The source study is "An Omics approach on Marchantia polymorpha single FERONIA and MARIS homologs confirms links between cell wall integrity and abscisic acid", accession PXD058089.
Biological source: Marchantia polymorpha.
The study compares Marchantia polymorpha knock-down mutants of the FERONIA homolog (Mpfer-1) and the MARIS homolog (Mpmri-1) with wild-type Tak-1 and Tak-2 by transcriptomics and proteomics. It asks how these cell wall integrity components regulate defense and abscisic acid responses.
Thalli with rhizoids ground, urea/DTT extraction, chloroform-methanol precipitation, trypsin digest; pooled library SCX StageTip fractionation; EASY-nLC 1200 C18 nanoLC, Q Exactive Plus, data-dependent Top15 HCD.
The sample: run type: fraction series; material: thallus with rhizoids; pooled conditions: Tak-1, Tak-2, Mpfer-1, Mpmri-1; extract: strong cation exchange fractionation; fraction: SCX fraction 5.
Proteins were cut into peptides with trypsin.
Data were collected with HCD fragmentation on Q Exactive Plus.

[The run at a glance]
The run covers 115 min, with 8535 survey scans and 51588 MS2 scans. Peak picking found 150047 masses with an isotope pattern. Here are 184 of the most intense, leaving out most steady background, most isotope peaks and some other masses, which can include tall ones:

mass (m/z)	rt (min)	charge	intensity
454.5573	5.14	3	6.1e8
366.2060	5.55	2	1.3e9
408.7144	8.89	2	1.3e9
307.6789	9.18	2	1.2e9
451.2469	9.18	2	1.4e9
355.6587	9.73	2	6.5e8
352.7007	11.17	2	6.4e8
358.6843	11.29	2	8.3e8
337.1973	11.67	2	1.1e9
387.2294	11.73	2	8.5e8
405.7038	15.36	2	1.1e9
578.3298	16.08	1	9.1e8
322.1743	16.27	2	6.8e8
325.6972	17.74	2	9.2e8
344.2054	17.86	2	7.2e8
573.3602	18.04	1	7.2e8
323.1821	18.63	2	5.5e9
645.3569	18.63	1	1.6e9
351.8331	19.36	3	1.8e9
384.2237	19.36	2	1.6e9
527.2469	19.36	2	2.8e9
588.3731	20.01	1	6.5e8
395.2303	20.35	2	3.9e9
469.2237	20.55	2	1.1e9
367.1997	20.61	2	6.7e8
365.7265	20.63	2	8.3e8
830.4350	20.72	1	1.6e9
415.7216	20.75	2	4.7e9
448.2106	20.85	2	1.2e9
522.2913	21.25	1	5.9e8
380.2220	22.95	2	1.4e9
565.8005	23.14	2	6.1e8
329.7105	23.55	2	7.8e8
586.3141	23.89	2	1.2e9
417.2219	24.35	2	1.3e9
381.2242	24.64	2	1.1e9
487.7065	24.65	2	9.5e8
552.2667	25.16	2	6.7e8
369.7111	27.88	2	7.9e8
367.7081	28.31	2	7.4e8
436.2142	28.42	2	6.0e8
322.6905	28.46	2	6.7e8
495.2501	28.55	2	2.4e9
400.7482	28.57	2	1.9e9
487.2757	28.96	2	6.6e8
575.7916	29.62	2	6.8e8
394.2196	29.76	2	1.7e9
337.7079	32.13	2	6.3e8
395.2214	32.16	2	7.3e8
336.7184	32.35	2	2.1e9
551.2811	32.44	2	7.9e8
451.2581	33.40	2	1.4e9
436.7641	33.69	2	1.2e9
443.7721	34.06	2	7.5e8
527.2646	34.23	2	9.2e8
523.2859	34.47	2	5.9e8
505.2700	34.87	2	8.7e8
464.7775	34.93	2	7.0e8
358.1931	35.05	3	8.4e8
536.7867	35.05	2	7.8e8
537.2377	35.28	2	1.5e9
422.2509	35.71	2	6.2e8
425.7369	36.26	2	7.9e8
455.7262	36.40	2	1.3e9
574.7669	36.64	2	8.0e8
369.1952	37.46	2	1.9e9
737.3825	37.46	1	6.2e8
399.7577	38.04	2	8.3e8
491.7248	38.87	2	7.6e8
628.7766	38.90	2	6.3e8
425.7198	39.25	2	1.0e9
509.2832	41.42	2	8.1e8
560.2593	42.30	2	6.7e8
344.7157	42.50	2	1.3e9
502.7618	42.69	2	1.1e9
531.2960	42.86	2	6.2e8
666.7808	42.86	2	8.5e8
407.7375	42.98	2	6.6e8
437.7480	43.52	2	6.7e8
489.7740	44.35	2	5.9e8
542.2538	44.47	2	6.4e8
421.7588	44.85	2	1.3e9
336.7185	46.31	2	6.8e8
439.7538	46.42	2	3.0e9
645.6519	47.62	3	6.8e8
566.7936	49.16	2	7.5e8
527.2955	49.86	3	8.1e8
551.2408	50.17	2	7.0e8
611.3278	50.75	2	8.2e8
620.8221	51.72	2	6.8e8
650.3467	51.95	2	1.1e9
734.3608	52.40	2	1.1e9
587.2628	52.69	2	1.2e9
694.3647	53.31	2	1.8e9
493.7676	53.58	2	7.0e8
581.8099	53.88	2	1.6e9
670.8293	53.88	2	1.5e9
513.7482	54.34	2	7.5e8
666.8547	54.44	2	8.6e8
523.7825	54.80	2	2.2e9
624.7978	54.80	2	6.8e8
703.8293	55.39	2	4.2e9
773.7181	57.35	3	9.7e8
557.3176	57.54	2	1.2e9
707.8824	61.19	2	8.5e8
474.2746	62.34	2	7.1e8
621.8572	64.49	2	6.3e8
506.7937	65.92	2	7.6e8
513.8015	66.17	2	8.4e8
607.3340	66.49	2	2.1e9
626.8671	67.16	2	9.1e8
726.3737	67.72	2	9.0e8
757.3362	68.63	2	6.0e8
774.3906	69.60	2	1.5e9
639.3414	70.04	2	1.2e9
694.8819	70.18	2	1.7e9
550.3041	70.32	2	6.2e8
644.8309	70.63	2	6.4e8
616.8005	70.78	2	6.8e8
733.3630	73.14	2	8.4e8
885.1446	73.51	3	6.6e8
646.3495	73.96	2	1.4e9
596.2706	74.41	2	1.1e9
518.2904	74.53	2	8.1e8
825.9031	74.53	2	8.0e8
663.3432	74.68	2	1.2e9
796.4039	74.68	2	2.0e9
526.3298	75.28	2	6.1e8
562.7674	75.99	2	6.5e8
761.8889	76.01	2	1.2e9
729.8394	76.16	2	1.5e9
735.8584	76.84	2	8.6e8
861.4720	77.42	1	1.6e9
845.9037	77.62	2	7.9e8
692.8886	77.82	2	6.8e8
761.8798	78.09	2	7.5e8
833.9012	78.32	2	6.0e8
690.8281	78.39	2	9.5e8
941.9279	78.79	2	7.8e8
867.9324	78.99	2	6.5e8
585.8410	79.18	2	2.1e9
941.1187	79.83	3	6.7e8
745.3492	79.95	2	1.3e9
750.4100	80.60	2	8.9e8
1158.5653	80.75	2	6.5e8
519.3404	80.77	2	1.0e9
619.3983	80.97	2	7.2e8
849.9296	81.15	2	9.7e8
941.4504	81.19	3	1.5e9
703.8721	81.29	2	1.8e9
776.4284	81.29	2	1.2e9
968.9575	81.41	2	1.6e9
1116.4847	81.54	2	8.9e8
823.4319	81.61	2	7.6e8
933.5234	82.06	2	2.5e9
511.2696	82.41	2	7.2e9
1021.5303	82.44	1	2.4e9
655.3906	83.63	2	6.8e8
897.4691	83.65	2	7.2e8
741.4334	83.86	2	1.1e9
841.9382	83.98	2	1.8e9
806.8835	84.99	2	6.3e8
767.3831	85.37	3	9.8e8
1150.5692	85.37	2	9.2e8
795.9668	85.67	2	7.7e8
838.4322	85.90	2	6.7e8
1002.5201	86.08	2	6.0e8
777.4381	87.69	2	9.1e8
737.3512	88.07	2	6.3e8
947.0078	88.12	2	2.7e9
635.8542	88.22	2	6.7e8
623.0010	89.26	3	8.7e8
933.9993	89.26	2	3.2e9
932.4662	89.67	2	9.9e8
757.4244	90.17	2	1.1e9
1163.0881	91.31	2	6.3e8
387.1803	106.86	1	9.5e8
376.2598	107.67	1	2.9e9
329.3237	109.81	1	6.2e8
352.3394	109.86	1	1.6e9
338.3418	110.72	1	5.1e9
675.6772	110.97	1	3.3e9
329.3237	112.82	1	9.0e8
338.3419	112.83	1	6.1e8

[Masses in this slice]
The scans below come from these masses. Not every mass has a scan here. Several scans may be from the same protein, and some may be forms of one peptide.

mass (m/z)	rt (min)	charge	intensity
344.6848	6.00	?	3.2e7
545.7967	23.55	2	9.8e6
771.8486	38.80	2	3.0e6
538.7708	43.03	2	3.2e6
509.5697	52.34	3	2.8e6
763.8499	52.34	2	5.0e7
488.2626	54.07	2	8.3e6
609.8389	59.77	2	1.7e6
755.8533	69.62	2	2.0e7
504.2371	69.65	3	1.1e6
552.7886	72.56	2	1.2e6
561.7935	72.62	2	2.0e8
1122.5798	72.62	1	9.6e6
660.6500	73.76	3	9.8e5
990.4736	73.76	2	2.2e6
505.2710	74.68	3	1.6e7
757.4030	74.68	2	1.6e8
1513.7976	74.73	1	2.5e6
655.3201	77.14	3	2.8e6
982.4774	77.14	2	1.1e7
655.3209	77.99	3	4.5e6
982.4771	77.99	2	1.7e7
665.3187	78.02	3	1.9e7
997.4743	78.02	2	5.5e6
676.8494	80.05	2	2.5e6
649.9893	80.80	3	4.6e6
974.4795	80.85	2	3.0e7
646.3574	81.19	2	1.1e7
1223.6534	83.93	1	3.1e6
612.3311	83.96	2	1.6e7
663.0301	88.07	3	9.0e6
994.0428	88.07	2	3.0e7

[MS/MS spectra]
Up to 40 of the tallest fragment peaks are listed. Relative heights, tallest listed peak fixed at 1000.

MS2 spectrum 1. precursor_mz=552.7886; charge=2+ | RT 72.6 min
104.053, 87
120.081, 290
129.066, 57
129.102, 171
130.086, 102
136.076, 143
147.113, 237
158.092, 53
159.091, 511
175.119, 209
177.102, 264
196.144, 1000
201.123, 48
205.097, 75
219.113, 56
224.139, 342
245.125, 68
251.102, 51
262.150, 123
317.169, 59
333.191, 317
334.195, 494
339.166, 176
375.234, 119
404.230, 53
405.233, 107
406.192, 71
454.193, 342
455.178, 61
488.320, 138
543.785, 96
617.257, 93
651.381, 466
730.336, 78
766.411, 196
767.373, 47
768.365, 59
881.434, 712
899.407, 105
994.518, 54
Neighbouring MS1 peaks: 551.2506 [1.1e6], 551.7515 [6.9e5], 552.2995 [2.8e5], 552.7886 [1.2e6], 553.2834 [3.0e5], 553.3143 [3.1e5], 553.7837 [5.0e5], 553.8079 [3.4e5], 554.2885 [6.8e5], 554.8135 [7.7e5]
First choice: not identified

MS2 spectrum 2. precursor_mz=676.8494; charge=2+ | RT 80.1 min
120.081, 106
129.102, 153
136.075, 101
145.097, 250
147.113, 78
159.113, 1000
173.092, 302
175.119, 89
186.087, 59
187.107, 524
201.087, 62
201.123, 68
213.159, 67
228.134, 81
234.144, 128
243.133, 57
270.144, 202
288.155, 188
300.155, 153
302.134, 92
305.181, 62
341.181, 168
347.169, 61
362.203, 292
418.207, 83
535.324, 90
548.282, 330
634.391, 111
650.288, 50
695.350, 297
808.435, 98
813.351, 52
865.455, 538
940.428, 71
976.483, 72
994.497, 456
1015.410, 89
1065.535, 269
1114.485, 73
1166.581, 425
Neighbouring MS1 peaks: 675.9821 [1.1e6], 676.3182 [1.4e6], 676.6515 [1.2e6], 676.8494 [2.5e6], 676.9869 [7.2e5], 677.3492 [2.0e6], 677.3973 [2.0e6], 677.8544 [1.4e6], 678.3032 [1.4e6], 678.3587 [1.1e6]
First choice: SVTAEGLFWGASK
ID confidence: high, 99%
Fragment ions:
m/z 120.081: immonium F
m/z 129.102: y1-H2O
m/z 145.097: internal TA-CO
m/z 147.113: y1
m/z 159.113: a2
m/z 173.092: internal TA
m/z 187.107: b2
m/z 201.087: internal AE
m/z 201.123: internal VT
m/z 234.144: y2
m/z 270.144: b3-H2O
m/z 288.155: b3
m/z 300.155: internal EGL
m/z 302.134: internal TAE
m/z 305.181: y3
m/z 341.181: b4-H2O
m/z 362.203: y4
m/z 548.282: y5
m/z 695.350: y6
m/z 808.435: y7
m/z 865.455: y8
m/z 976.483: y9-H2O
m/z 994.497: y9
m/z 1065.535: y10
m/z 1166.581: y11

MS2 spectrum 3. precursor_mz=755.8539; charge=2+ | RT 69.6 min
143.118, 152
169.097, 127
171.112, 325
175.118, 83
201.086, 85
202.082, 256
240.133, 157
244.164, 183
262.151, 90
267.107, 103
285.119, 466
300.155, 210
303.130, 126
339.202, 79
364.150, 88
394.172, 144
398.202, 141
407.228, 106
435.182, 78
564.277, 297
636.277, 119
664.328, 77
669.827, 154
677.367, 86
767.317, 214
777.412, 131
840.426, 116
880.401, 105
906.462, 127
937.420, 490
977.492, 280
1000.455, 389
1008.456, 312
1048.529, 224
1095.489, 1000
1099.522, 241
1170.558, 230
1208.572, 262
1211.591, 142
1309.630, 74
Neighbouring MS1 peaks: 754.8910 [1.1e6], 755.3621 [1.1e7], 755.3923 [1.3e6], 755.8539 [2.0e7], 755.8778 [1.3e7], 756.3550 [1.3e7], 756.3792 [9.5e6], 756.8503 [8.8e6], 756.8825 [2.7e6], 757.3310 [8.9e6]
First choice: NSTISAGLMNMESR
ID confidence: high, 99%
Fragment ions:
m/z 175.118: y1
m/z 202.082: b2
m/z 262.151: y2
m/z 285.119: b3-H2O
m/z 303.130: b3
m/z 398.202: b4-H2O
m/z 636.277: y5
m/z 767.317: y6
m/z 880.401: y7
m/z 937.420: y8
m/z 1008.456: y9
m/z 1095.489: y10
m/z 1208.572: y11
m/z 1309.630: y12
Probably mixed in: VAEYAAELEQYPK (2+), giving b2 171.112, y2 244.164, b3 300.155, y3 407.228, y5 664.328, y6 777.412, y8 977.492, y9 1048.529, y10 1211.591

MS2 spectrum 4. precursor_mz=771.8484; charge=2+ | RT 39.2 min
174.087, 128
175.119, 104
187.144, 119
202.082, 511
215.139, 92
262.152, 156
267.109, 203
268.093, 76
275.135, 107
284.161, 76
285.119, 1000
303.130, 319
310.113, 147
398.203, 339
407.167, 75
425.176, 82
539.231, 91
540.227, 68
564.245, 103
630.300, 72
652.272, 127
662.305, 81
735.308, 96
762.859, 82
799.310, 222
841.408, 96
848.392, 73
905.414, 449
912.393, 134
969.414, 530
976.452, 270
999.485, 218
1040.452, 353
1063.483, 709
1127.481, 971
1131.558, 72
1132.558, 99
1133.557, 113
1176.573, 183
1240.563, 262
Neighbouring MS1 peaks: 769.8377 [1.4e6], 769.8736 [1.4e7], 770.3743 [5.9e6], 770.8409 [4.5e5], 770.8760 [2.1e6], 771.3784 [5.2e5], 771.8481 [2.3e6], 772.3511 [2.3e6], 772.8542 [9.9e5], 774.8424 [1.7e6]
Against scan 3, the neutral mass is about 31.99 Da heavier. Recurring here: scan 3's b2, b3, y1 and y2. Shifted by that mass: scan 3's y6 to 799.310, y7 to 912.393, y8 to 969.414, y9 to 1040.452, y10 to 1127.481.
First choice: NSTISAGLM[Oxidation]NM[Oxidation]ESR
ID confidence: high, 99%
Fragment ions:
m/z 174.087: a2
m/z 175.119: y1
m/z 187.144: internal TI-CO
m/z 202.082: b2
m/z 215.139: internal TI
m/z 262.152: y2
m/z 275.135: a3
m/z 285.119: b3-H2O
m/z 303.130: b3
m/z 398.203: b4-H2O
m/z 564.245: y10++
m/z 652.272: y5
m/z 662.305: y12-H2O++
m/z 735.308: y6-CH4SO
m/z 799.310: y6
m/z 848.392: y7-CH4SO
m/z 905.414: y8-CH4SO
m/z 912.393: y7
m/z 969.414: y8
m/z 976.452: y9-CH4SO
m/z 1040.452: y9
m/z 1063.483: y10-CH4SO
m/z 1127.481: y10
m/z 1176.573: y11-CH4SO
m/z 1240.563: y11

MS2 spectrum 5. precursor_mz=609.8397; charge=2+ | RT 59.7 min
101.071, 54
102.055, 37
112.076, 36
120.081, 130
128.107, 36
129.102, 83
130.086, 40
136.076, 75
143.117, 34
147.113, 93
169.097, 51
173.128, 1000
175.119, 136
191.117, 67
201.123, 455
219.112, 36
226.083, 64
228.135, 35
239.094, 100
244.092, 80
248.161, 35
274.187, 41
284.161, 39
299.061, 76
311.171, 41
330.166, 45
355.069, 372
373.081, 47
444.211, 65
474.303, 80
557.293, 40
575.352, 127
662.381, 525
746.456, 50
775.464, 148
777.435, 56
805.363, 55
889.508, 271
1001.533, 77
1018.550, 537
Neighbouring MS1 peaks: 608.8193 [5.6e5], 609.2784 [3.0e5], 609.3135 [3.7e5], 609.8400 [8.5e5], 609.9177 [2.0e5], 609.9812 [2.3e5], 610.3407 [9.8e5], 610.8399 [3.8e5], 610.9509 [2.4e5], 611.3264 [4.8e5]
First choice: TVENLSTSLVR
ID confidence: high, 99%
Fragment ions:
m/z 102.055: immonium E
m/z 173.128: a2
m/z 175.119: y1
m/z 201.123: b2
m/z 226.083: internal EN-H2O
m/z 228.135: internal NL
m/z 244.092: internal EN
m/z 274.187: y2
m/z 330.166: b3
m/z 444.211: b4
m/z 474.303: y4
m/z 557.293: b5
m/z 575.352: y5
m/z 662.381: y6
m/z 775.464: y7
m/z 889.508: y8
m/z 1001.533: y9-NH3
m/z 1018.550: y9

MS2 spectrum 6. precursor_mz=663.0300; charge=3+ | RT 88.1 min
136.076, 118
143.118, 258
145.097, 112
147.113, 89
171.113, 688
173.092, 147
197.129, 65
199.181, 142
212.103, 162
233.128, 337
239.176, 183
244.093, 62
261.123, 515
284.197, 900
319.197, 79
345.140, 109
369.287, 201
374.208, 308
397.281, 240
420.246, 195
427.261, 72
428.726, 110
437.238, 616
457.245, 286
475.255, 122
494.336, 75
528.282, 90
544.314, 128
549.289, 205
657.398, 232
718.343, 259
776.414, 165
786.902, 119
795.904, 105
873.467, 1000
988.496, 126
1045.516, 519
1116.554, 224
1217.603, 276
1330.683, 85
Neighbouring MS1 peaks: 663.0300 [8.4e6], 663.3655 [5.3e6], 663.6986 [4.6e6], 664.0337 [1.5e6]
First choice: VALIPYLTAGDPNLETTAK
ID confidence: high, 99%
Fragment ions:
m/z 136.076: immonium Y
m/z 143.118: a2
m/z 145.097: internal TA-CO
m/z 147.113: y1
m/z 171.113: b2
m/z 173.092: internal TA
m/z 212.103: internal PN
m/z 233.128: internal PY-CO
m/z 244.093: internal AGD
m/z 261.123: internal PY
m/z 284.197: b3
m/z 319.197: y3
m/z 345.140: internal TAGD
m/z 369.287: a4
m/z 374.208: internal IPY
m/z 397.281: b4
m/z 420.246: y4
m/z 428.726: y8-NH3++
m/z 437.238: y8++
m/z 475.255: internal PYLT
m/z 494.336: b5
m/z 549.289: y5
m/z 657.398: b6
m/z 776.414: y7
m/z 786.902: y15-H2O++
m/z 795.904: y15++
m/z 873.467: y8
m/z 988.496: y9
m/z 1045.516: y10
m/z 1116.554: y11
m/z 1217.603: y12
m/z 1330.683: y13

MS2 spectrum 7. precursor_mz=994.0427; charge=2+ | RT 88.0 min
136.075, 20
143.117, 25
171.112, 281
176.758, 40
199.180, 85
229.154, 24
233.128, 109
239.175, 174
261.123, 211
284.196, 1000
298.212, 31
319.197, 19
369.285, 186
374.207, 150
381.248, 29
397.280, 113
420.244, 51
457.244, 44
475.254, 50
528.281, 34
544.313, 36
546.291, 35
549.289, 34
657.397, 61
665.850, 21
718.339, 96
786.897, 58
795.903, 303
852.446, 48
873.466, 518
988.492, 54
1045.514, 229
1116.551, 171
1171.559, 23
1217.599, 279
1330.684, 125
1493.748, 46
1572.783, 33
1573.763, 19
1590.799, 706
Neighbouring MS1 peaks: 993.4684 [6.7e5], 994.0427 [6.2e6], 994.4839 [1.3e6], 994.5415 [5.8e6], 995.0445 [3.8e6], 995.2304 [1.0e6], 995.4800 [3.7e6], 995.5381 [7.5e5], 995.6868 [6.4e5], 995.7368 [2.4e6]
The same neutral mass as scan 6, in a different charge state and at about the same time. Recurring here: that scan's y5, y8, y9, y10, y11, y12, y13 and y15++.
First choice: VALIPYLTAGDPNLETTAK
ID confidence: high, 99%
Fragment ions:
m/z 136.075: immonium Y
m/z 143.117: a2
m/z 171.112: b2
m/z 233.128: internal PY-CO
m/z 261.123: internal PY
m/z 284.196: b3
m/z 298.212: internal ALI
m/z 319.197: y3
m/z 369.285: a4
m/z 374.207: internal IPY
m/z 397.280: b4
m/z 420.244: y4
m/z 475.254: internal PYLT
m/z 546.291: internal PYLTA
m/z 549.289: y5
m/z 657.397: b6
m/z 665.850: y13++
m/z 786.897: y15-H2O++
m/z 795.903: y15++
m/z 852.446: y16++
m/z 873.466: y8
m/z 988.492: y9
m/z 1045.514: y10
m/z 1116.551: y11
m/z 1217.599: y12
m/z 1330.684: y13
m/z 1493.748: y14
m/z 1572.783: y15-H2O
m/z 1573.763: y15-NH3
m/z 1590.799: y15

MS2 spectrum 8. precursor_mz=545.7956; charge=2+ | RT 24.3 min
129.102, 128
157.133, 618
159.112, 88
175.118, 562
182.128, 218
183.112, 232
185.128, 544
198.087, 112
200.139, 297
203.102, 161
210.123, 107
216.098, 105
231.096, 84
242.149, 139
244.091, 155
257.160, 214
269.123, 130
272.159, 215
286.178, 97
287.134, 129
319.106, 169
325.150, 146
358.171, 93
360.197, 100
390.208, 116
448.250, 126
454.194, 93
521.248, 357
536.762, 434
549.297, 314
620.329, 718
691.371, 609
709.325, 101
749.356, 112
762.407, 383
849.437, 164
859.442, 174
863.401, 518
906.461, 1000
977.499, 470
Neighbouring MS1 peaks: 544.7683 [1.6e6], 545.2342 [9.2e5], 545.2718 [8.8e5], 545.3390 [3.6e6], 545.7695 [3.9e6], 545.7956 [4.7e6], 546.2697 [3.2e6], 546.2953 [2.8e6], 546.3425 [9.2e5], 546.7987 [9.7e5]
First choice: IAGSAAATATTR
ID confidence: high, 99%
Fragment ions:
m/z 157.133: a2
m/z 175.118: y1
m/z 185.128: b2
m/z 198.087: internal AGS-H2O
m/z 203.102: internal TT
m/z 216.098: internal AGS
m/z 242.149: b3
m/z 287.134: internal AGSA
m/z 448.250: y4
m/z 549.297: y5
m/z 620.329: y6
m/z 691.371: y7
m/z 762.407: y8
m/z 849.437: y9
m/z 906.461: y10
m/z 977.499: y11
Probably mixed in: QVNEVMQSR (2+), giving y3 390.208, y4 521.248, y6 749.356, y7 863.401

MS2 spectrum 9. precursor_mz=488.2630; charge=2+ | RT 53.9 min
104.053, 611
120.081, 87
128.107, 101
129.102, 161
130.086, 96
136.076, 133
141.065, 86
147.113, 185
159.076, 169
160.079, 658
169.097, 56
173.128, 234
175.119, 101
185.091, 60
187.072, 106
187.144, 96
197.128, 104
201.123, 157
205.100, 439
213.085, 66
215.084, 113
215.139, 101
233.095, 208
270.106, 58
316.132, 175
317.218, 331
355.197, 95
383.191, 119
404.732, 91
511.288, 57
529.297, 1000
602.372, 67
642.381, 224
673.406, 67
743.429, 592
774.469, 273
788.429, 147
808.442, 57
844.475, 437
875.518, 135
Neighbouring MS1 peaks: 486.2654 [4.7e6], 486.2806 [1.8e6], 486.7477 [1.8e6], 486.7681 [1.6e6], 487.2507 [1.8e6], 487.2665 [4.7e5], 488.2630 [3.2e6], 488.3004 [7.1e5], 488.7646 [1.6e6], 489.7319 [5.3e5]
First choice: MTTLPN[Deamidated]GLK
ID confidence: high, 98%
Fragment ions:
m/z 104.053: immonium M
m/z 129.102: y1-H2O
m/z 130.086: y1-NH3
m/z 147.113: y1
m/z 185.091: internal PN[Deamidated]-CO
m/z 187.144: internal TL-CO
m/z 197.128: internal TL-H2O
m/z 205.100: a2
m/z 213.085: internal PN[Deamidated]
m/z 215.084: b2-H2O
m/z 215.139: internal TL
m/z 233.095: b2
m/z 270.106: internal PN[Deamidated]G
m/z 316.132: b3-H2O
m/z 317.218: y3
m/z 383.191: internal LPN[Deamidated]G
m/z 529.297: y5
m/z 642.381: y6
m/z 743.429: y7
m/z 844.475: y8

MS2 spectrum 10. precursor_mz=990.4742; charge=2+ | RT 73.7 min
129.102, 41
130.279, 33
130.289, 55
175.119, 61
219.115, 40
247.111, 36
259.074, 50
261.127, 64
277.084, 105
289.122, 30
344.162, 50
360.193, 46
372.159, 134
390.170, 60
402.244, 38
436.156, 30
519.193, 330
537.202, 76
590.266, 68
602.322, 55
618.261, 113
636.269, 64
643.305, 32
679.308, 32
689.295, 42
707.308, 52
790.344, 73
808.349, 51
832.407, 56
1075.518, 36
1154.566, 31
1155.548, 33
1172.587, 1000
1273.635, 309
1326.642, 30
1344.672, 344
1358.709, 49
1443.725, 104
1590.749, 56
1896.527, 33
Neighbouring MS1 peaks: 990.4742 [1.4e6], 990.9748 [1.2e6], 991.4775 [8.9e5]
First choice: EM[Oxidation]IM[Oxidation]VATPGSVTEAELNR
ID confidence: high, 99%
Fragment ions:
m/z 175.119: y1
m/z 219.115: internal M[Oxidation]V-CO
m/z 247.111: internal M[Oxidation]V
m/z 259.074: b2-H2O
m/z 261.127: internal M[Oxidation]I
m/z 277.084: b2
m/z 360.193: internal IM[Oxidation]V
m/z 372.159: b3-H2O
m/z 390.170: b3
m/z 402.244: y3
m/z 519.193: b4-H2O
m/z 537.202: b4
m/z 602.322: y5
m/z 618.261: b5-H2O
m/z 636.269: b5
m/z 643.305: b6-CH4SO
m/z 679.308: a6
m/z 689.295: b6-H2O
m/z 707.308: b6
m/z 790.344: b7-H2O
m/z 808.349: b7
m/z 832.407: y7
m/z 1154.566: y11-H2O
m/z 1155.548: y11-NH3
m/z 1172.587: y11
m/z 1273.635: y12
m/z 1326.642: y13-H2O
m/z 1344.672: y13
m/z 1443.725: y14

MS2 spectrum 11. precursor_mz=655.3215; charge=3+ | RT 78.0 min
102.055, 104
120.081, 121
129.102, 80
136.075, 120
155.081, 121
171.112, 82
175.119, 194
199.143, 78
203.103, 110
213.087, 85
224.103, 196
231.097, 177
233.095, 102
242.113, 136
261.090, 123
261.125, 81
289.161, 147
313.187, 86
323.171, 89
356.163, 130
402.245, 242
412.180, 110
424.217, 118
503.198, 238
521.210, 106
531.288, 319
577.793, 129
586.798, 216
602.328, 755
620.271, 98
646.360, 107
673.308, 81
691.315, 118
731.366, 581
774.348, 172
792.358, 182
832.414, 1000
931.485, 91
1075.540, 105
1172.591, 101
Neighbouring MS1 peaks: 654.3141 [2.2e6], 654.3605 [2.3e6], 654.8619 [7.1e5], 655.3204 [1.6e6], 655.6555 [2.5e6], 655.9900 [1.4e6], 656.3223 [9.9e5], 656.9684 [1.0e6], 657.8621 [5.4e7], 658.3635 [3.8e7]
Against scan 10, the neutral mass is about 15.99 Da lighter. The peaks in common include scan 10's y1, y3, y5, y7 and y11. Moved by the same mass: scan 10's b2 to 261.090, b4 to 521.210, b5 to 620.271, b6 to 691.315, b7 to 792.358.
First choice: EMIM[Oxidation]VATPGSVTEAELNR
ID confidence: high, 99%
Fragment ions:
m/z 102.055: a1
m/z 155.081: internal PG
m/z 171.112: internal VA
m/z 175.119: y1
m/z 203.103: internal TE-CO
m/z 213.087: internal TE-H2O
m/z 224.103: internal PGS-H2O
m/z 231.097: internal TE
m/z 233.095: a2
m/z 242.113: internal PGS
m/z 261.090: b2
m/z 261.125: internal IM[Oxidation]
m/z 289.161: y2
m/z 356.163: b3-H2O
m/z 402.245: y3
m/z 503.198: b4-H2O
m/z 521.210: b4
m/z 531.288: y4
m/z 577.793: y11-H2O++
m/z 586.798: y11++
m/z 602.328: y5
m/z 620.271: b5
m/z 673.308: b6-H2O
m/z 691.315: b6
m/z 731.366: y6
m/z 774.348: b7-H2O
m/z 792.358: b7
m/z 832.414: y7
m/z 931.485: y8
m/z 1075.540: y10
m/z 1172.591: y11

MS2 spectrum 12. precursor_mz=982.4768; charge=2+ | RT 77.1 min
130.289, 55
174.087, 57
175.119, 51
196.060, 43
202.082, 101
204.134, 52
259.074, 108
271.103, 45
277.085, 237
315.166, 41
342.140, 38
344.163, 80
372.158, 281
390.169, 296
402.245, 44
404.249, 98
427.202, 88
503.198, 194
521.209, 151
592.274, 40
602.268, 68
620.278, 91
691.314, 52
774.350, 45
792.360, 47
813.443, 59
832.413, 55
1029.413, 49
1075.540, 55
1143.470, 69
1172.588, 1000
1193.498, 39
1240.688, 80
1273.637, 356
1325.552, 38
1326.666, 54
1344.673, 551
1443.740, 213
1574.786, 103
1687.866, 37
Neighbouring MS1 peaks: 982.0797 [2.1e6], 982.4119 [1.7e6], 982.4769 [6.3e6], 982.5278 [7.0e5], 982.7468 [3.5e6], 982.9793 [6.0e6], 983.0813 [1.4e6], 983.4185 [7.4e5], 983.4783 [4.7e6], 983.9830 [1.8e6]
The same neutral mass as scan 11, in a different charge state. A modification may sit on another residue here, which would move the fragments between the two sites. Shared peaks include scan 11's b5, b6, b7, y1, y3, y7, y10 and y11.
First choice: EM[Oxidation]IMVATPGSVTEAELNR
ID confidence: high, 99%
Fragment ions:
m/z 175.119: y1
m/z 259.074: b2-H2O
m/z 277.085: b2
m/z 372.158: b3-H2O
m/z 390.169: b3
m/z 402.245: y3
m/z 503.198: b4-H2O
m/z 521.209: b4
m/z 602.268: b5-H2O
m/z 620.278: b5
m/z 691.314: b6
m/z 774.350: b7-H2O
m/z 792.360: b7
m/z 832.413: y7
m/z 1075.540: y10
m/z 1172.588: y11
m/z 1273.637: y12
m/z 1326.666: y13-H2O
m/z 1344.673: y13
m/z 1443.740: y14
m/z 1574.786: y15
m/z 1687.866: y16

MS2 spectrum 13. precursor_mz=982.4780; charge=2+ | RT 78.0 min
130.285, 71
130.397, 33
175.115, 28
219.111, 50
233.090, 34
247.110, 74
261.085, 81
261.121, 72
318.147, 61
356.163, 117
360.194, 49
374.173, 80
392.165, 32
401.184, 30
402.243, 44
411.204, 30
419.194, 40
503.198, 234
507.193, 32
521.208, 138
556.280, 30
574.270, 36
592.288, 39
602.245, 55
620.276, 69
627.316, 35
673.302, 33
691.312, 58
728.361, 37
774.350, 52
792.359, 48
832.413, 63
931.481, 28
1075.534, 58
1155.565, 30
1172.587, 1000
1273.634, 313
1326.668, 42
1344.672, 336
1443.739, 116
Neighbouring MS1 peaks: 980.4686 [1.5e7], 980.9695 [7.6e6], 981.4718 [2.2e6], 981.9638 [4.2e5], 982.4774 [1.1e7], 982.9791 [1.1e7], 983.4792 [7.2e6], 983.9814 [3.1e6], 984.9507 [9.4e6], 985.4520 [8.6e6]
Same neutral mass as scan 11, at another charge and at about the same time. The peaks in common include scan 11's b5, b6, b7, y3, y7, y8, y10 and y11.
First choice: EMIM[Oxidation]VATPGSVTEAELNR
ID confidence: high, 99%
Fragment ions:
m/z 247.110: internal M[Oxidation]V
m/z 318.147: internal M[Oxidation]VA
m/z 356.163: b3-H2O
m/z 360.194: internal IM[Oxidation]V
m/z 374.173: b3
m/z 392.165: internal MIM[Oxidation]
m/z 402.243: y3
m/z 419.194: internal M[Oxidation]VAT
m/z 503.198: b4-H2O
m/z 521.208: b4
m/z 556.280: b5-CH4SO
m/z 620.276: b5
m/z 627.316: b6-CH4SO
m/z 673.302: b6-H2O
m/z 691.312: b6
m/z 728.361: b7-CH4SO
m/z 774.350: b7-H2O
m/z 792.359: b7
m/z 832.413: y7
m/z 931.481: y8
m/z 1075.534: y10
m/z 1155.565: y11-NH3
m/z 1172.587: y11
m/z 1273.634: y12
m/z 1326.668: y13-H2O
m/z 1344.672: y13
m/z 1443.739: y14

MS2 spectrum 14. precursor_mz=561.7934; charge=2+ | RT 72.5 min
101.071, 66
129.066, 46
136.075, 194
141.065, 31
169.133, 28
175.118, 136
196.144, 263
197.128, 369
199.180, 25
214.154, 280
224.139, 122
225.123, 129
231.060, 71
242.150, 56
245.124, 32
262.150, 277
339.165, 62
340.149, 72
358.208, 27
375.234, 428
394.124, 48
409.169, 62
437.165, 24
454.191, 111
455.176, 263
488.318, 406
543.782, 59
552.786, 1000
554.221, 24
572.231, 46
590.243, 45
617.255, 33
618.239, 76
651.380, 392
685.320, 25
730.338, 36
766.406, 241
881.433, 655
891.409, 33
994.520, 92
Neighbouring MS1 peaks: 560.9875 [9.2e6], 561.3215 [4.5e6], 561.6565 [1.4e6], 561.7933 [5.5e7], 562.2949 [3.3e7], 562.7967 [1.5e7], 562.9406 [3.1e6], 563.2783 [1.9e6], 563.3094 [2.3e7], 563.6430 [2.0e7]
First choice: QLDDYLLSR
ID confidence: high, 99%
Fragment ions:
m/z 101.071: a1
m/z 136.075: immonium Y
m/z 175.118: y1
m/z 214.154: a2
m/z 224.139: b2-H2O
m/z 225.123: b2-NH3
m/z 231.060: internal DD
m/z 242.150: b2
m/z 245.124: y2-NH3
m/z 262.150: y2
m/z 339.165: b3-H2O
m/z 340.149: b3-NH3
m/z 358.208: y3-NH3
m/z 375.234: y3
m/z 394.124: internal DDY
m/z 454.191: b4-H2O
m/z 455.176: b4-NH3
m/z 488.318: y4
m/z 552.786: precursor-H2O++
m/z 617.255: b5-H2O
m/z 618.239: b5-NH3
m/z 651.380: y5
m/z 730.338: b6-H2O
m/z 766.406: y6
m/z 881.433: y7
m/z 994.520: y8

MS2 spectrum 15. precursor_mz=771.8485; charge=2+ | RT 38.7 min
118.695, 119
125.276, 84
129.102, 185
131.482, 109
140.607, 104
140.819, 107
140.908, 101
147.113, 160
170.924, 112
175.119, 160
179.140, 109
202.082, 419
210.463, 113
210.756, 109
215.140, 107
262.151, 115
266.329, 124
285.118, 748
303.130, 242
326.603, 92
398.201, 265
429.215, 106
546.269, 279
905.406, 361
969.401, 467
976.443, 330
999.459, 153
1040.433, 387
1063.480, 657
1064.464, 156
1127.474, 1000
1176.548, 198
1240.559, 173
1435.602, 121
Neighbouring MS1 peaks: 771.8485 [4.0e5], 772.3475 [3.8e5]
The same precursor as scan 4. Shared peaks include that scan's b2, b3, y1, y2, y8, y9, y10 and y11.
First choice: NSTISAGLM[Oxidation]NM[Oxidation]ESR
ID confidence: high, 99%
Fragment ions:
m/z 175.119: y1
m/z 202.082: b2
m/z 215.140: internal TI
m/z 262.151: y2
m/z 285.118: b3-H2O
m/z 303.130: b3
m/z 398.201: b4-H2O
m/z 905.406: y8-CH4SO
m/z 969.401: y8
m/z 976.443: y9-CH4SO
m/z 1040.433: y9
m/z 1063.480: y10-CH4SO
m/z 1127.474: y10
m/z 1240.559: y11

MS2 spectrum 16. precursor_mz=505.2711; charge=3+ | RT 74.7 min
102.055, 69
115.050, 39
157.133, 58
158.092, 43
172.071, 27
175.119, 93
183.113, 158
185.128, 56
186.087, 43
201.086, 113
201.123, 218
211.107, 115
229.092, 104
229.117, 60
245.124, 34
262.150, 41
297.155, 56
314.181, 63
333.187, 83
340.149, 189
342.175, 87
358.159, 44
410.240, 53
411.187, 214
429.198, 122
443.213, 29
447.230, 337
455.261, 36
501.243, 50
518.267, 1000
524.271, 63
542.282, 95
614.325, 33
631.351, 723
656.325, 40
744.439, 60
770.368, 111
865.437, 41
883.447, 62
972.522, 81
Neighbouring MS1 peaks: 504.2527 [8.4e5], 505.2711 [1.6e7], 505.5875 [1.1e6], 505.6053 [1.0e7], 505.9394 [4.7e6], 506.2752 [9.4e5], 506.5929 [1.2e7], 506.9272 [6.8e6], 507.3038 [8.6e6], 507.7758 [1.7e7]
First choice: EVEAIGGNILANASR
ID confidence: high, 99%
Fragment ions:
m/z 102.055: a1
m/z 115.050: internal GG
m/z 157.133: internal AI-CO
m/z 158.092: y1-NH3
m/z 172.071: internal GN
m/z 175.119: y1
m/z 185.128: internal AI
m/z 186.087: internal AN
m/z 201.086: internal EA
m/z 201.123: a2
m/z 211.107: b2-H2O
m/z 229.092: internal GGN
m/z 229.117: b2
m/z 245.124: y2-NH3
m/z 262.150: y2
m/z 333.187: y3
m/z 340.149: b3-H2O
m/z 342.175: internal IGGN
m/z 358.159: b3
m/z 411.187: b4-H2O
m/z 429.198: b4
m/z 447.230: y4
m/z 501.243: y5-NH3
m/z 518.267: y5
m/z 524.271: b5-H2O
m/z 542.282: b5
m/z 614.325: y6-NH3
m/z 631.351: y6
m/z 656.325: b7
m/z 744.439: y7
m/z 770.368: b8
m/z 865.437: b9-H2O
m/z 883.447: b9
m/z 972.522: y10

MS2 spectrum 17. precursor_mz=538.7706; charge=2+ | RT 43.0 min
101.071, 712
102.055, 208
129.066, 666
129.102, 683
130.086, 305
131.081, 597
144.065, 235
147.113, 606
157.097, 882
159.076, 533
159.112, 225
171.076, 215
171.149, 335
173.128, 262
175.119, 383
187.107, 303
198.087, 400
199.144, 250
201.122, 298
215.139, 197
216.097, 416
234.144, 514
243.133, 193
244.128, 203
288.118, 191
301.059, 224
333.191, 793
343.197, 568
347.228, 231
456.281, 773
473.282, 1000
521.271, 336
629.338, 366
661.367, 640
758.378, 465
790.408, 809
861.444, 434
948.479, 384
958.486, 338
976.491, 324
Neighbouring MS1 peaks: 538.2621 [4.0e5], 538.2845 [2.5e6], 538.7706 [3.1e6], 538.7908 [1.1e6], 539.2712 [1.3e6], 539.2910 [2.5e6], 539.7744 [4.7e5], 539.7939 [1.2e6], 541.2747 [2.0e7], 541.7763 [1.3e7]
First choice: GASAETNIWK
ID confidence: high, 99%
Fragment ions:
m/z 101.071: a2
m/z 102.055: immonium E
m/z 129.066: b2
m/z 129.102: y1-H2O
m/z 130.086: y1-NH3
m/z 147.113: y1
m/z 198.087: b3-H2O
m/z 216.097: b3
m/z 288.118: internal SAE
m/z 333.191: y2
m/z 661.367: y5
m/z 790.408: y6
m/z 861.444: y7
m/z 948.479: y8

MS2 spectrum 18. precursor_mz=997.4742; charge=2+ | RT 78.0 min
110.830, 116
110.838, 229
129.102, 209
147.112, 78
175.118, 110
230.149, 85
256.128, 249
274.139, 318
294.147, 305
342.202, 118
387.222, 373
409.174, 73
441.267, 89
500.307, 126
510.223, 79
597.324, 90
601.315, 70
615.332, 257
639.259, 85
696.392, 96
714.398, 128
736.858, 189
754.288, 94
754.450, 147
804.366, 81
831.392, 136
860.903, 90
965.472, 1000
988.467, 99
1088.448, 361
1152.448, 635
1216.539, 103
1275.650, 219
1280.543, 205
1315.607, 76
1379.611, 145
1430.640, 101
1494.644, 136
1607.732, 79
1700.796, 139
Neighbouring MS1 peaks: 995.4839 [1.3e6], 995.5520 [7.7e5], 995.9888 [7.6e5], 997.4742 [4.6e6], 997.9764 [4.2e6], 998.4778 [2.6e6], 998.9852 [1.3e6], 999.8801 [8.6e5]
First choice: SSVLLDVKPWDDETDM[Oxidation]K
ID confidence: high, 99%
Fragment ions:
m/z 129.102: y1-H2O
m/z 147.112: y1
m/z 230.149: y2-CH4SO
m/z 256.128: b3-H2O
m/z 274.139: b3
m/z 294.147: y2
m/z 342.202: internal LLD
m/z 387.222: b4
m/z 409.174: y3
m/z 441.267: internal VLLD
m/z 500.307: b5
m/z 510.223: y4
m/z 597.324: b6-H2O
m/z 615.332: b6
m/z 639.259: y5
m/z 696.392: b7-H2O
m/z 714.398: b7
m/z 754.288: y6
m/z 804.366: y13++
m/z 860.903: y14++
m/z 965.472: precursor-CH4SO++
m/z 988.467: precursor-H2O++
m/z 1088.448: y9-CH4SO
m/z 1152.448: y9
m/z 1216.539: y10-CH4SO
m/z 1280.543: y10
m/z 1315.607: y11-CH4SO
m/z 1379.611: y11
m/z 1430.640: y12-CH4SO
m/z 1494.644: y12
m/z 1607.732: y13
m/z 1700.796: b15

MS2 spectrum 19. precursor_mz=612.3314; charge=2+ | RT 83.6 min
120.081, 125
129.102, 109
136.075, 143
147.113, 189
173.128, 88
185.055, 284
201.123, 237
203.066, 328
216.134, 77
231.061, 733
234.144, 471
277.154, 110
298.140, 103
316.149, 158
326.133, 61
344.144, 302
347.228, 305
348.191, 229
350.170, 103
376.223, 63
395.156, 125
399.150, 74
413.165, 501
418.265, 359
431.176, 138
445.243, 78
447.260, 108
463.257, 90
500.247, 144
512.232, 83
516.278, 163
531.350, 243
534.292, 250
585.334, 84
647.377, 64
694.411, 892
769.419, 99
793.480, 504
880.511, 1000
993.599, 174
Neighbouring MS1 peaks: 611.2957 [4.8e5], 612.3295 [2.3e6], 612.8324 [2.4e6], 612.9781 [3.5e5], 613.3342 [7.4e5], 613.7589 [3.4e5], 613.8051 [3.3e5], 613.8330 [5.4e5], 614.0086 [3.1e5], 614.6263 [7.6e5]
First choice: DDLSVYLAISK
ID confidence: high, 99%
Fragment ions:
m/z 129.102: y1-H2O
m/z 136.075: immonium Y
m/z 147.113: y1
m/z 173.128: internal LS-CO
m/z 201.123: internal LS
m/z 203.066: a2
m/z 216.134: y2-H2O
m/z 231.061: b2
m/z 234.144: y2
m/z 277.154: internal YL
m/z 316.149: a3
m/z 326.133: b3-H2O
m/z 344.144: b3
m/z 347.228: y3
m/z 348.191: internal YLA
m/z 350.170: internal SVY
m/z 376.223: internal VYL
m/z 413.165: b4-H2O
m/z 418.265: y4
m/z 431.176: b4
m/z 447.260: internal VYLA
m/z 463.257: internal LSVY
m/z 512.232: b5-H2O
m/z 531.350: y5
m/z 694.411: y6
m/z 793.480: y7
m/z 880.511: y8
m/z 993.599: y9

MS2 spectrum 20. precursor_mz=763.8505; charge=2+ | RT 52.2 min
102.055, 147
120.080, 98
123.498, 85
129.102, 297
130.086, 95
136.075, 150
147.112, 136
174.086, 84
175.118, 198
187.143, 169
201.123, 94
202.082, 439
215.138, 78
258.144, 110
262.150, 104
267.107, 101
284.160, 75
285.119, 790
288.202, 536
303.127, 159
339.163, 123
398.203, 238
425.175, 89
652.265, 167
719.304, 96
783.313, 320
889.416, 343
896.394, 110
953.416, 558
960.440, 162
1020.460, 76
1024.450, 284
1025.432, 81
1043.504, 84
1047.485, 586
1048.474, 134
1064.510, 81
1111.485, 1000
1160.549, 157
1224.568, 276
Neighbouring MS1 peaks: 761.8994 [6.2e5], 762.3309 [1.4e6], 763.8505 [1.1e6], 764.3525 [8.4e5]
Relative to scan 4, this peptide measures about 16.00 Da lighter. The peaks in common include scan 4's b2, b3, y1, y2 and y5. Shifted by that mass: scan 4's y6 to 783.313, y7 to 896.394, y8 to 953.416, y9 to 1024.450, y10 to 1111.485.
First choice: NSTISAGLMNM[Oxidation]ESR
ID confidence: fairly high, 95%
Close rivals: NSTISAGLM[Oxidation]NMESR (very low, 5%)
The fragments leave the site open.
Fragment ions under the best match:
m/z 102.055: immonium E
m/z 174.086: a2
m/z 175.118: y1
m/z 187.143: internal TI-CO
m/z 201.123: internal IS
m/z 202.082: b2
m/z 215.138: internal TI
m/z 262.150: y2
m/z 285.119: b3-H2O
m/z 303.127: b3
m/z 398.203: b4-H2O
m/z 652.265: y5
m/z 783.313: y6
m/z 889.416: y8-CH4SO
m/z 896.394: y7
m/z 953.416: y8
m/z 1024.450: y9
m/z 1047.485: y10-CH4SO
m/z 1111.485: y10
m/z 1224.568: y11

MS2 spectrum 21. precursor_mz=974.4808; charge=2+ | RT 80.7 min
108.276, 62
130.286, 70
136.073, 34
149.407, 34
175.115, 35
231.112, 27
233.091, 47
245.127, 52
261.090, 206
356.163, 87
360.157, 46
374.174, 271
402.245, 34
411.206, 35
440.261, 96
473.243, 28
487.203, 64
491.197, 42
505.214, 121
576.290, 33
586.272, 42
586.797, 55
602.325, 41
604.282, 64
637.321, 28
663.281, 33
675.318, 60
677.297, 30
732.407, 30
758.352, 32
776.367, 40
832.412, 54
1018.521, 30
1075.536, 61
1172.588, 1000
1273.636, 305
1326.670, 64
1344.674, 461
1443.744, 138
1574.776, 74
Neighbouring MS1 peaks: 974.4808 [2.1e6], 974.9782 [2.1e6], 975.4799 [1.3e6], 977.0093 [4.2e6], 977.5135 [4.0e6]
Compared with scan 12, the neutral mass is about 15.99 Da lighter. Shared peaks include scan 12's y3, y7, y10, y11, y12, y13, y14 and y15. Moved by the same mass: that scan's b2 to 261.090, b3 to 374.174, b4 to 505.214, b5 to 604.282, b6 to 675.318.
First choice: EMIMVATPGSVTEAELNR
ID confidence: high, 99%
Fragment ions:
m/z 261.090: b2
m/z 356.163: b3-H2O
m/z 374.174: b3
m/z 402.245: y3
m/z 487.203: b4-H2O
m/z 505.214: b4
m/z 576.290: a5
m/z 586.272: b5-H2O
m/z 586.797: y11++
m/z 602.325: y5
m/z 604.282: b5
m/z 637.321: y12++
m/z 675.318: b6
m/z 758.352: b7-H2O
m/z 776.367: b7
m/z 832.412: y7
m/z 1018.521: y9
m/z 1075.536: y10
m/z 1172.588: y11
m/z 1273.636: y12
m/z 1326.670: y13-H2O
m/z 1344.674: y13
m/z 1443.744: y14
m/z 1574.776: y15

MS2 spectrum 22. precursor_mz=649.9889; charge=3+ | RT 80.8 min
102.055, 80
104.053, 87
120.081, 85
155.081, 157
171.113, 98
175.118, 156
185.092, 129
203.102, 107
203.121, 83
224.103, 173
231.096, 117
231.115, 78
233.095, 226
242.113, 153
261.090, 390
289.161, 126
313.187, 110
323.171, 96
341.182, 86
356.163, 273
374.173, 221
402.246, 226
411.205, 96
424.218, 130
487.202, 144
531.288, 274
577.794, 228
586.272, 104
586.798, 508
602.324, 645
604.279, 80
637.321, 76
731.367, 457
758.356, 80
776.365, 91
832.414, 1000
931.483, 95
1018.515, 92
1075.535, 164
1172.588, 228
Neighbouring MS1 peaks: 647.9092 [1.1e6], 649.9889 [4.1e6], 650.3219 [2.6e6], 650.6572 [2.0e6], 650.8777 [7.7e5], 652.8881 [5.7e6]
The same neutral mass as scan 21, in a different charge state and at about the same time. Recurring here: that scan's y3, y5, y7, y9, y10, y11, y11++ and y12++.
First choice: EMIMVATPGSVTEAELNR
ID confidence: high, 99%
Fragment ions:
m/z 102.055: a1
m/z 104.053: immonium M
m/z 155.081: internal PG
m/z 171.113: internal VA
m/z 175.118: y1
m/z 203.102: internal TE-CO
m/z 203.121: internal MV-CO
m/z 224.103: internal PGS-H2O
m/z 231.096: internal TE
m/z 231.115: internal MV
m/z 233.095: a2
m/z 242.113: internal PGS
m/z 261.090: b2
m/z 289.161: y2
m/z 341.182: internal PGSV
m/z 356.163: b3-H2O
m/z 374.173: b3
m/z 402.246: y3
m/z 487.202: b4-H2O
m/z 531.288: y4
m/z 577.794: y11-H2O++
m/z 586.272: b5-H2O
m/z 586.798: y11++
m/z 602.324: y5
m/z 604.279: b5
m/z 637.321: y12++
m/z 731.367: y6
m/z 758.356: b7-H2O
m/z 776.365: b7
m/z 832.414: y7
m/z 931.483: y8
m/z 1018.515: y9
m/z 1075.535: y10
m/z 1172.588: y11

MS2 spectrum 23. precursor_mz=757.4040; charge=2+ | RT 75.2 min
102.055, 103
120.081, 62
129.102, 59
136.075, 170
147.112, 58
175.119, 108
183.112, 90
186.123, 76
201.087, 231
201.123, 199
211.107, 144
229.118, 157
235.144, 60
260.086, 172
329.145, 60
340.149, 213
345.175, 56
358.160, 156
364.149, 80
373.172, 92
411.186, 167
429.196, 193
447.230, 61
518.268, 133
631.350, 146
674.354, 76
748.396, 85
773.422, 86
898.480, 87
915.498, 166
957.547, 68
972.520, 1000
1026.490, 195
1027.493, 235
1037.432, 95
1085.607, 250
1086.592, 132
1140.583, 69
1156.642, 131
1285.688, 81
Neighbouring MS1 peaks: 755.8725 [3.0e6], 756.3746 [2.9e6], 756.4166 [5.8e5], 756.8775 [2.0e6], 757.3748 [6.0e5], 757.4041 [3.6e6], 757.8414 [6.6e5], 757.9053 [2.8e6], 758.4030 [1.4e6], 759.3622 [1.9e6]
Same neutral mass as scan 16, at another charge. The peaks in common include that scan's b2, b3, b4, y1, y4, y5, y6 and y10.
First choice: EVEAIGGNILANASR
ID confidence: high, 99%
Fragment ions:
m/z 102.055: a1
m/z 175.119: y1
m/z 201.087: internal EA
m/z 201.123: a2
m/z 211.107: b2-H2O
m/z 229.118: b2
m/z 340.149: b3-H2O
m/z 358.160: b3
m/z 411.186: b4-H2O
m/z 429.196: b4
m/z 447.230: y4
m/z 518.268: y5
m/z 631.350: y6
m/z 748.396: precursor-H2O++
m/z 898.480: y9-NH3
m/z 915.498: y9
m/z 972.520: y10
m/z 1085.607: y11
m/z 1156.642: y12
m/z 1285.688: y13

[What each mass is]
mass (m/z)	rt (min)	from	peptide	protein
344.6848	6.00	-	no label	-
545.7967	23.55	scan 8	IAGSAAATATTR	Translation elongation factor EF1B beta/delta subunit guanine nucleotide exchange domain-containing protein (A0A2R6WR75)
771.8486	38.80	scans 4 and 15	NSTISAGLM[Oxidation]NM[Oxidation]ESR	Alpha-MPP (A0A176VX73)
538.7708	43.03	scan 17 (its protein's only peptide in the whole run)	GASAETNIWK	Chlorophyll synthase (A0A176VUT1) (rests on one peptide)
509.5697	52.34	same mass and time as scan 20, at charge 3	NSTISAGLMNM[Oxidation]ESR (site uncertain)	Alpha-MPP (A0A176VX73)
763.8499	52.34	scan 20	NSTISAGLMNM[Oxidation]ESR (site uncertain)	Alpha-MPP (A0A176VX73)
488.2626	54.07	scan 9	MTTLPN[Deamidated]GLK	Alpha-MPP (A0A176VX73)
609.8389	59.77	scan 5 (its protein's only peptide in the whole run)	TVENLSTSLVR	U-box domain-containing protein (A0AAF6AYT5) (rests on one peptide)
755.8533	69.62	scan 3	NSTISAGLMNMESR	Alpha-MPP (A0A176VX73)
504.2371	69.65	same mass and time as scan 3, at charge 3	NSTISAGLMNMESR	Alpha-MPP (A0A176VX73)
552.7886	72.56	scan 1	no label	-
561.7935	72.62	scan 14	QLDDYLLSR	Translation elongation factor EF1B beta/delta subunit guanine nucleotide exchange domain-containing protein (A0A2R6WR75)
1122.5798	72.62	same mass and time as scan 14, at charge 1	QLDDYLLSR	Translation elongation factor EF1B beta/delta subunit guanine nucleotide exchange domain-containing protein (A0A2R6WR75)
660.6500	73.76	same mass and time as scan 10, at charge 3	EM[Oxidation]IM[Oxidation]VATPGSVTEAELNR	Alpha-MPP (A0A176VX73)
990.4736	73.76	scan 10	EM[Oxidation]IM[Oxidation]VATPGSVTEAELNR	Alpha-MPP (A0A176VX73)
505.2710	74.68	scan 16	EVEAIGGNILANASR	Alpha-MPP (A0A176VX73)
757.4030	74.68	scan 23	EVEAIGGNILANASR	Alpha-MPP (A0A176VX73)
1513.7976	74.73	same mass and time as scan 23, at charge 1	EVEAIGGNILANASR	Alpha-MPP (A0A176VX73)
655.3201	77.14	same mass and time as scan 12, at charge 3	EM[Oxidation]IMVATPGSVTEAELNR	Alpha-MPP (A0A176VX73)
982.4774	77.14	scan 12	EM[Oxidation]IMVATPGSVTEAELNR	Alpha-MPP (A0A176VX73)
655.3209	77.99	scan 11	EMIM[Oxidation]VATPGSVTEAELNR	Alpha-MPP (A0A176VX73)
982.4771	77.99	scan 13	EMIM[Oxidation]VATPGSVTEAELNR	Alpha-MPP (A0A176VX73)
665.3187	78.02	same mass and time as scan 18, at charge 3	SSVLLDVKPWDDETDM[Oxidation]K	Translation elongation factor EF1B beta/delta subunit guanine nucleotide exchange domain-containing protein (A0A2R6WR75)
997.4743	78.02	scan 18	SSVLLDVKPWDDETDM[Oxidation]K	Translation elongation factor EF1B beta/delta subunit guanine nucleotide exchange domain-containing protein (A0A2R6WR75)
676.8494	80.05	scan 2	SVTAEGLFWGASK	Translation elongation factor EF1B beta/delta subunit guanine nucleotide exchange domain-containing protein (A0A2R6WR75)
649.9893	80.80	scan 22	EMIMVATPGSVTEAELNR	Alpha-MPP (A0A176VX73)
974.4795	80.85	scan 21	EMIMVATPGSVTEAELNR	Alpha-MPP (A0A176VX73)
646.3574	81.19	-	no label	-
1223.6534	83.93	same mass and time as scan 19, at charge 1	DDLSVYLAISK	Translation elongation factor EF1B beta/delta subunit guanine nucleotide exchange domain-containing protein (A0A2R6WR75)
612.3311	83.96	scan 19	DDLSVYLAISK	Translation elongation factor EF1B beta/delta subunit guanine nucleotide exchange domain-containing protein (A0A2R6WR75)
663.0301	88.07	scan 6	VALIPYLTAGDPNLETTAK	Uncharacterized protein (A0A176VJG6)
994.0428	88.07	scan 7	VALIPYLTAGDPNLETTAK	Uncharacterized protein (A0A176VJG6)

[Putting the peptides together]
- Scans 2, 8, 14, 18 and 19: 5 peptides of Translation elongation factor EF1B beta/delta subunit guanine nucleotide exchange domain-containing protein (MARPO_0064s0033, A0A2R6WR75). These scans cover residues 16-24, 35-45, 78-89, 156-172 and 180-192 of its 244 residues.
- Scans 3, 4, 9, 10, 11, 12, 13, 15, 16, 20, 21, 22 and 23: 4 peptides of Alpha-MPP (AXG93_2931s1140, A0A176VX73). These scans cover residues 86-94, 148-162, 409-426 and 429-442 of its 527 residues.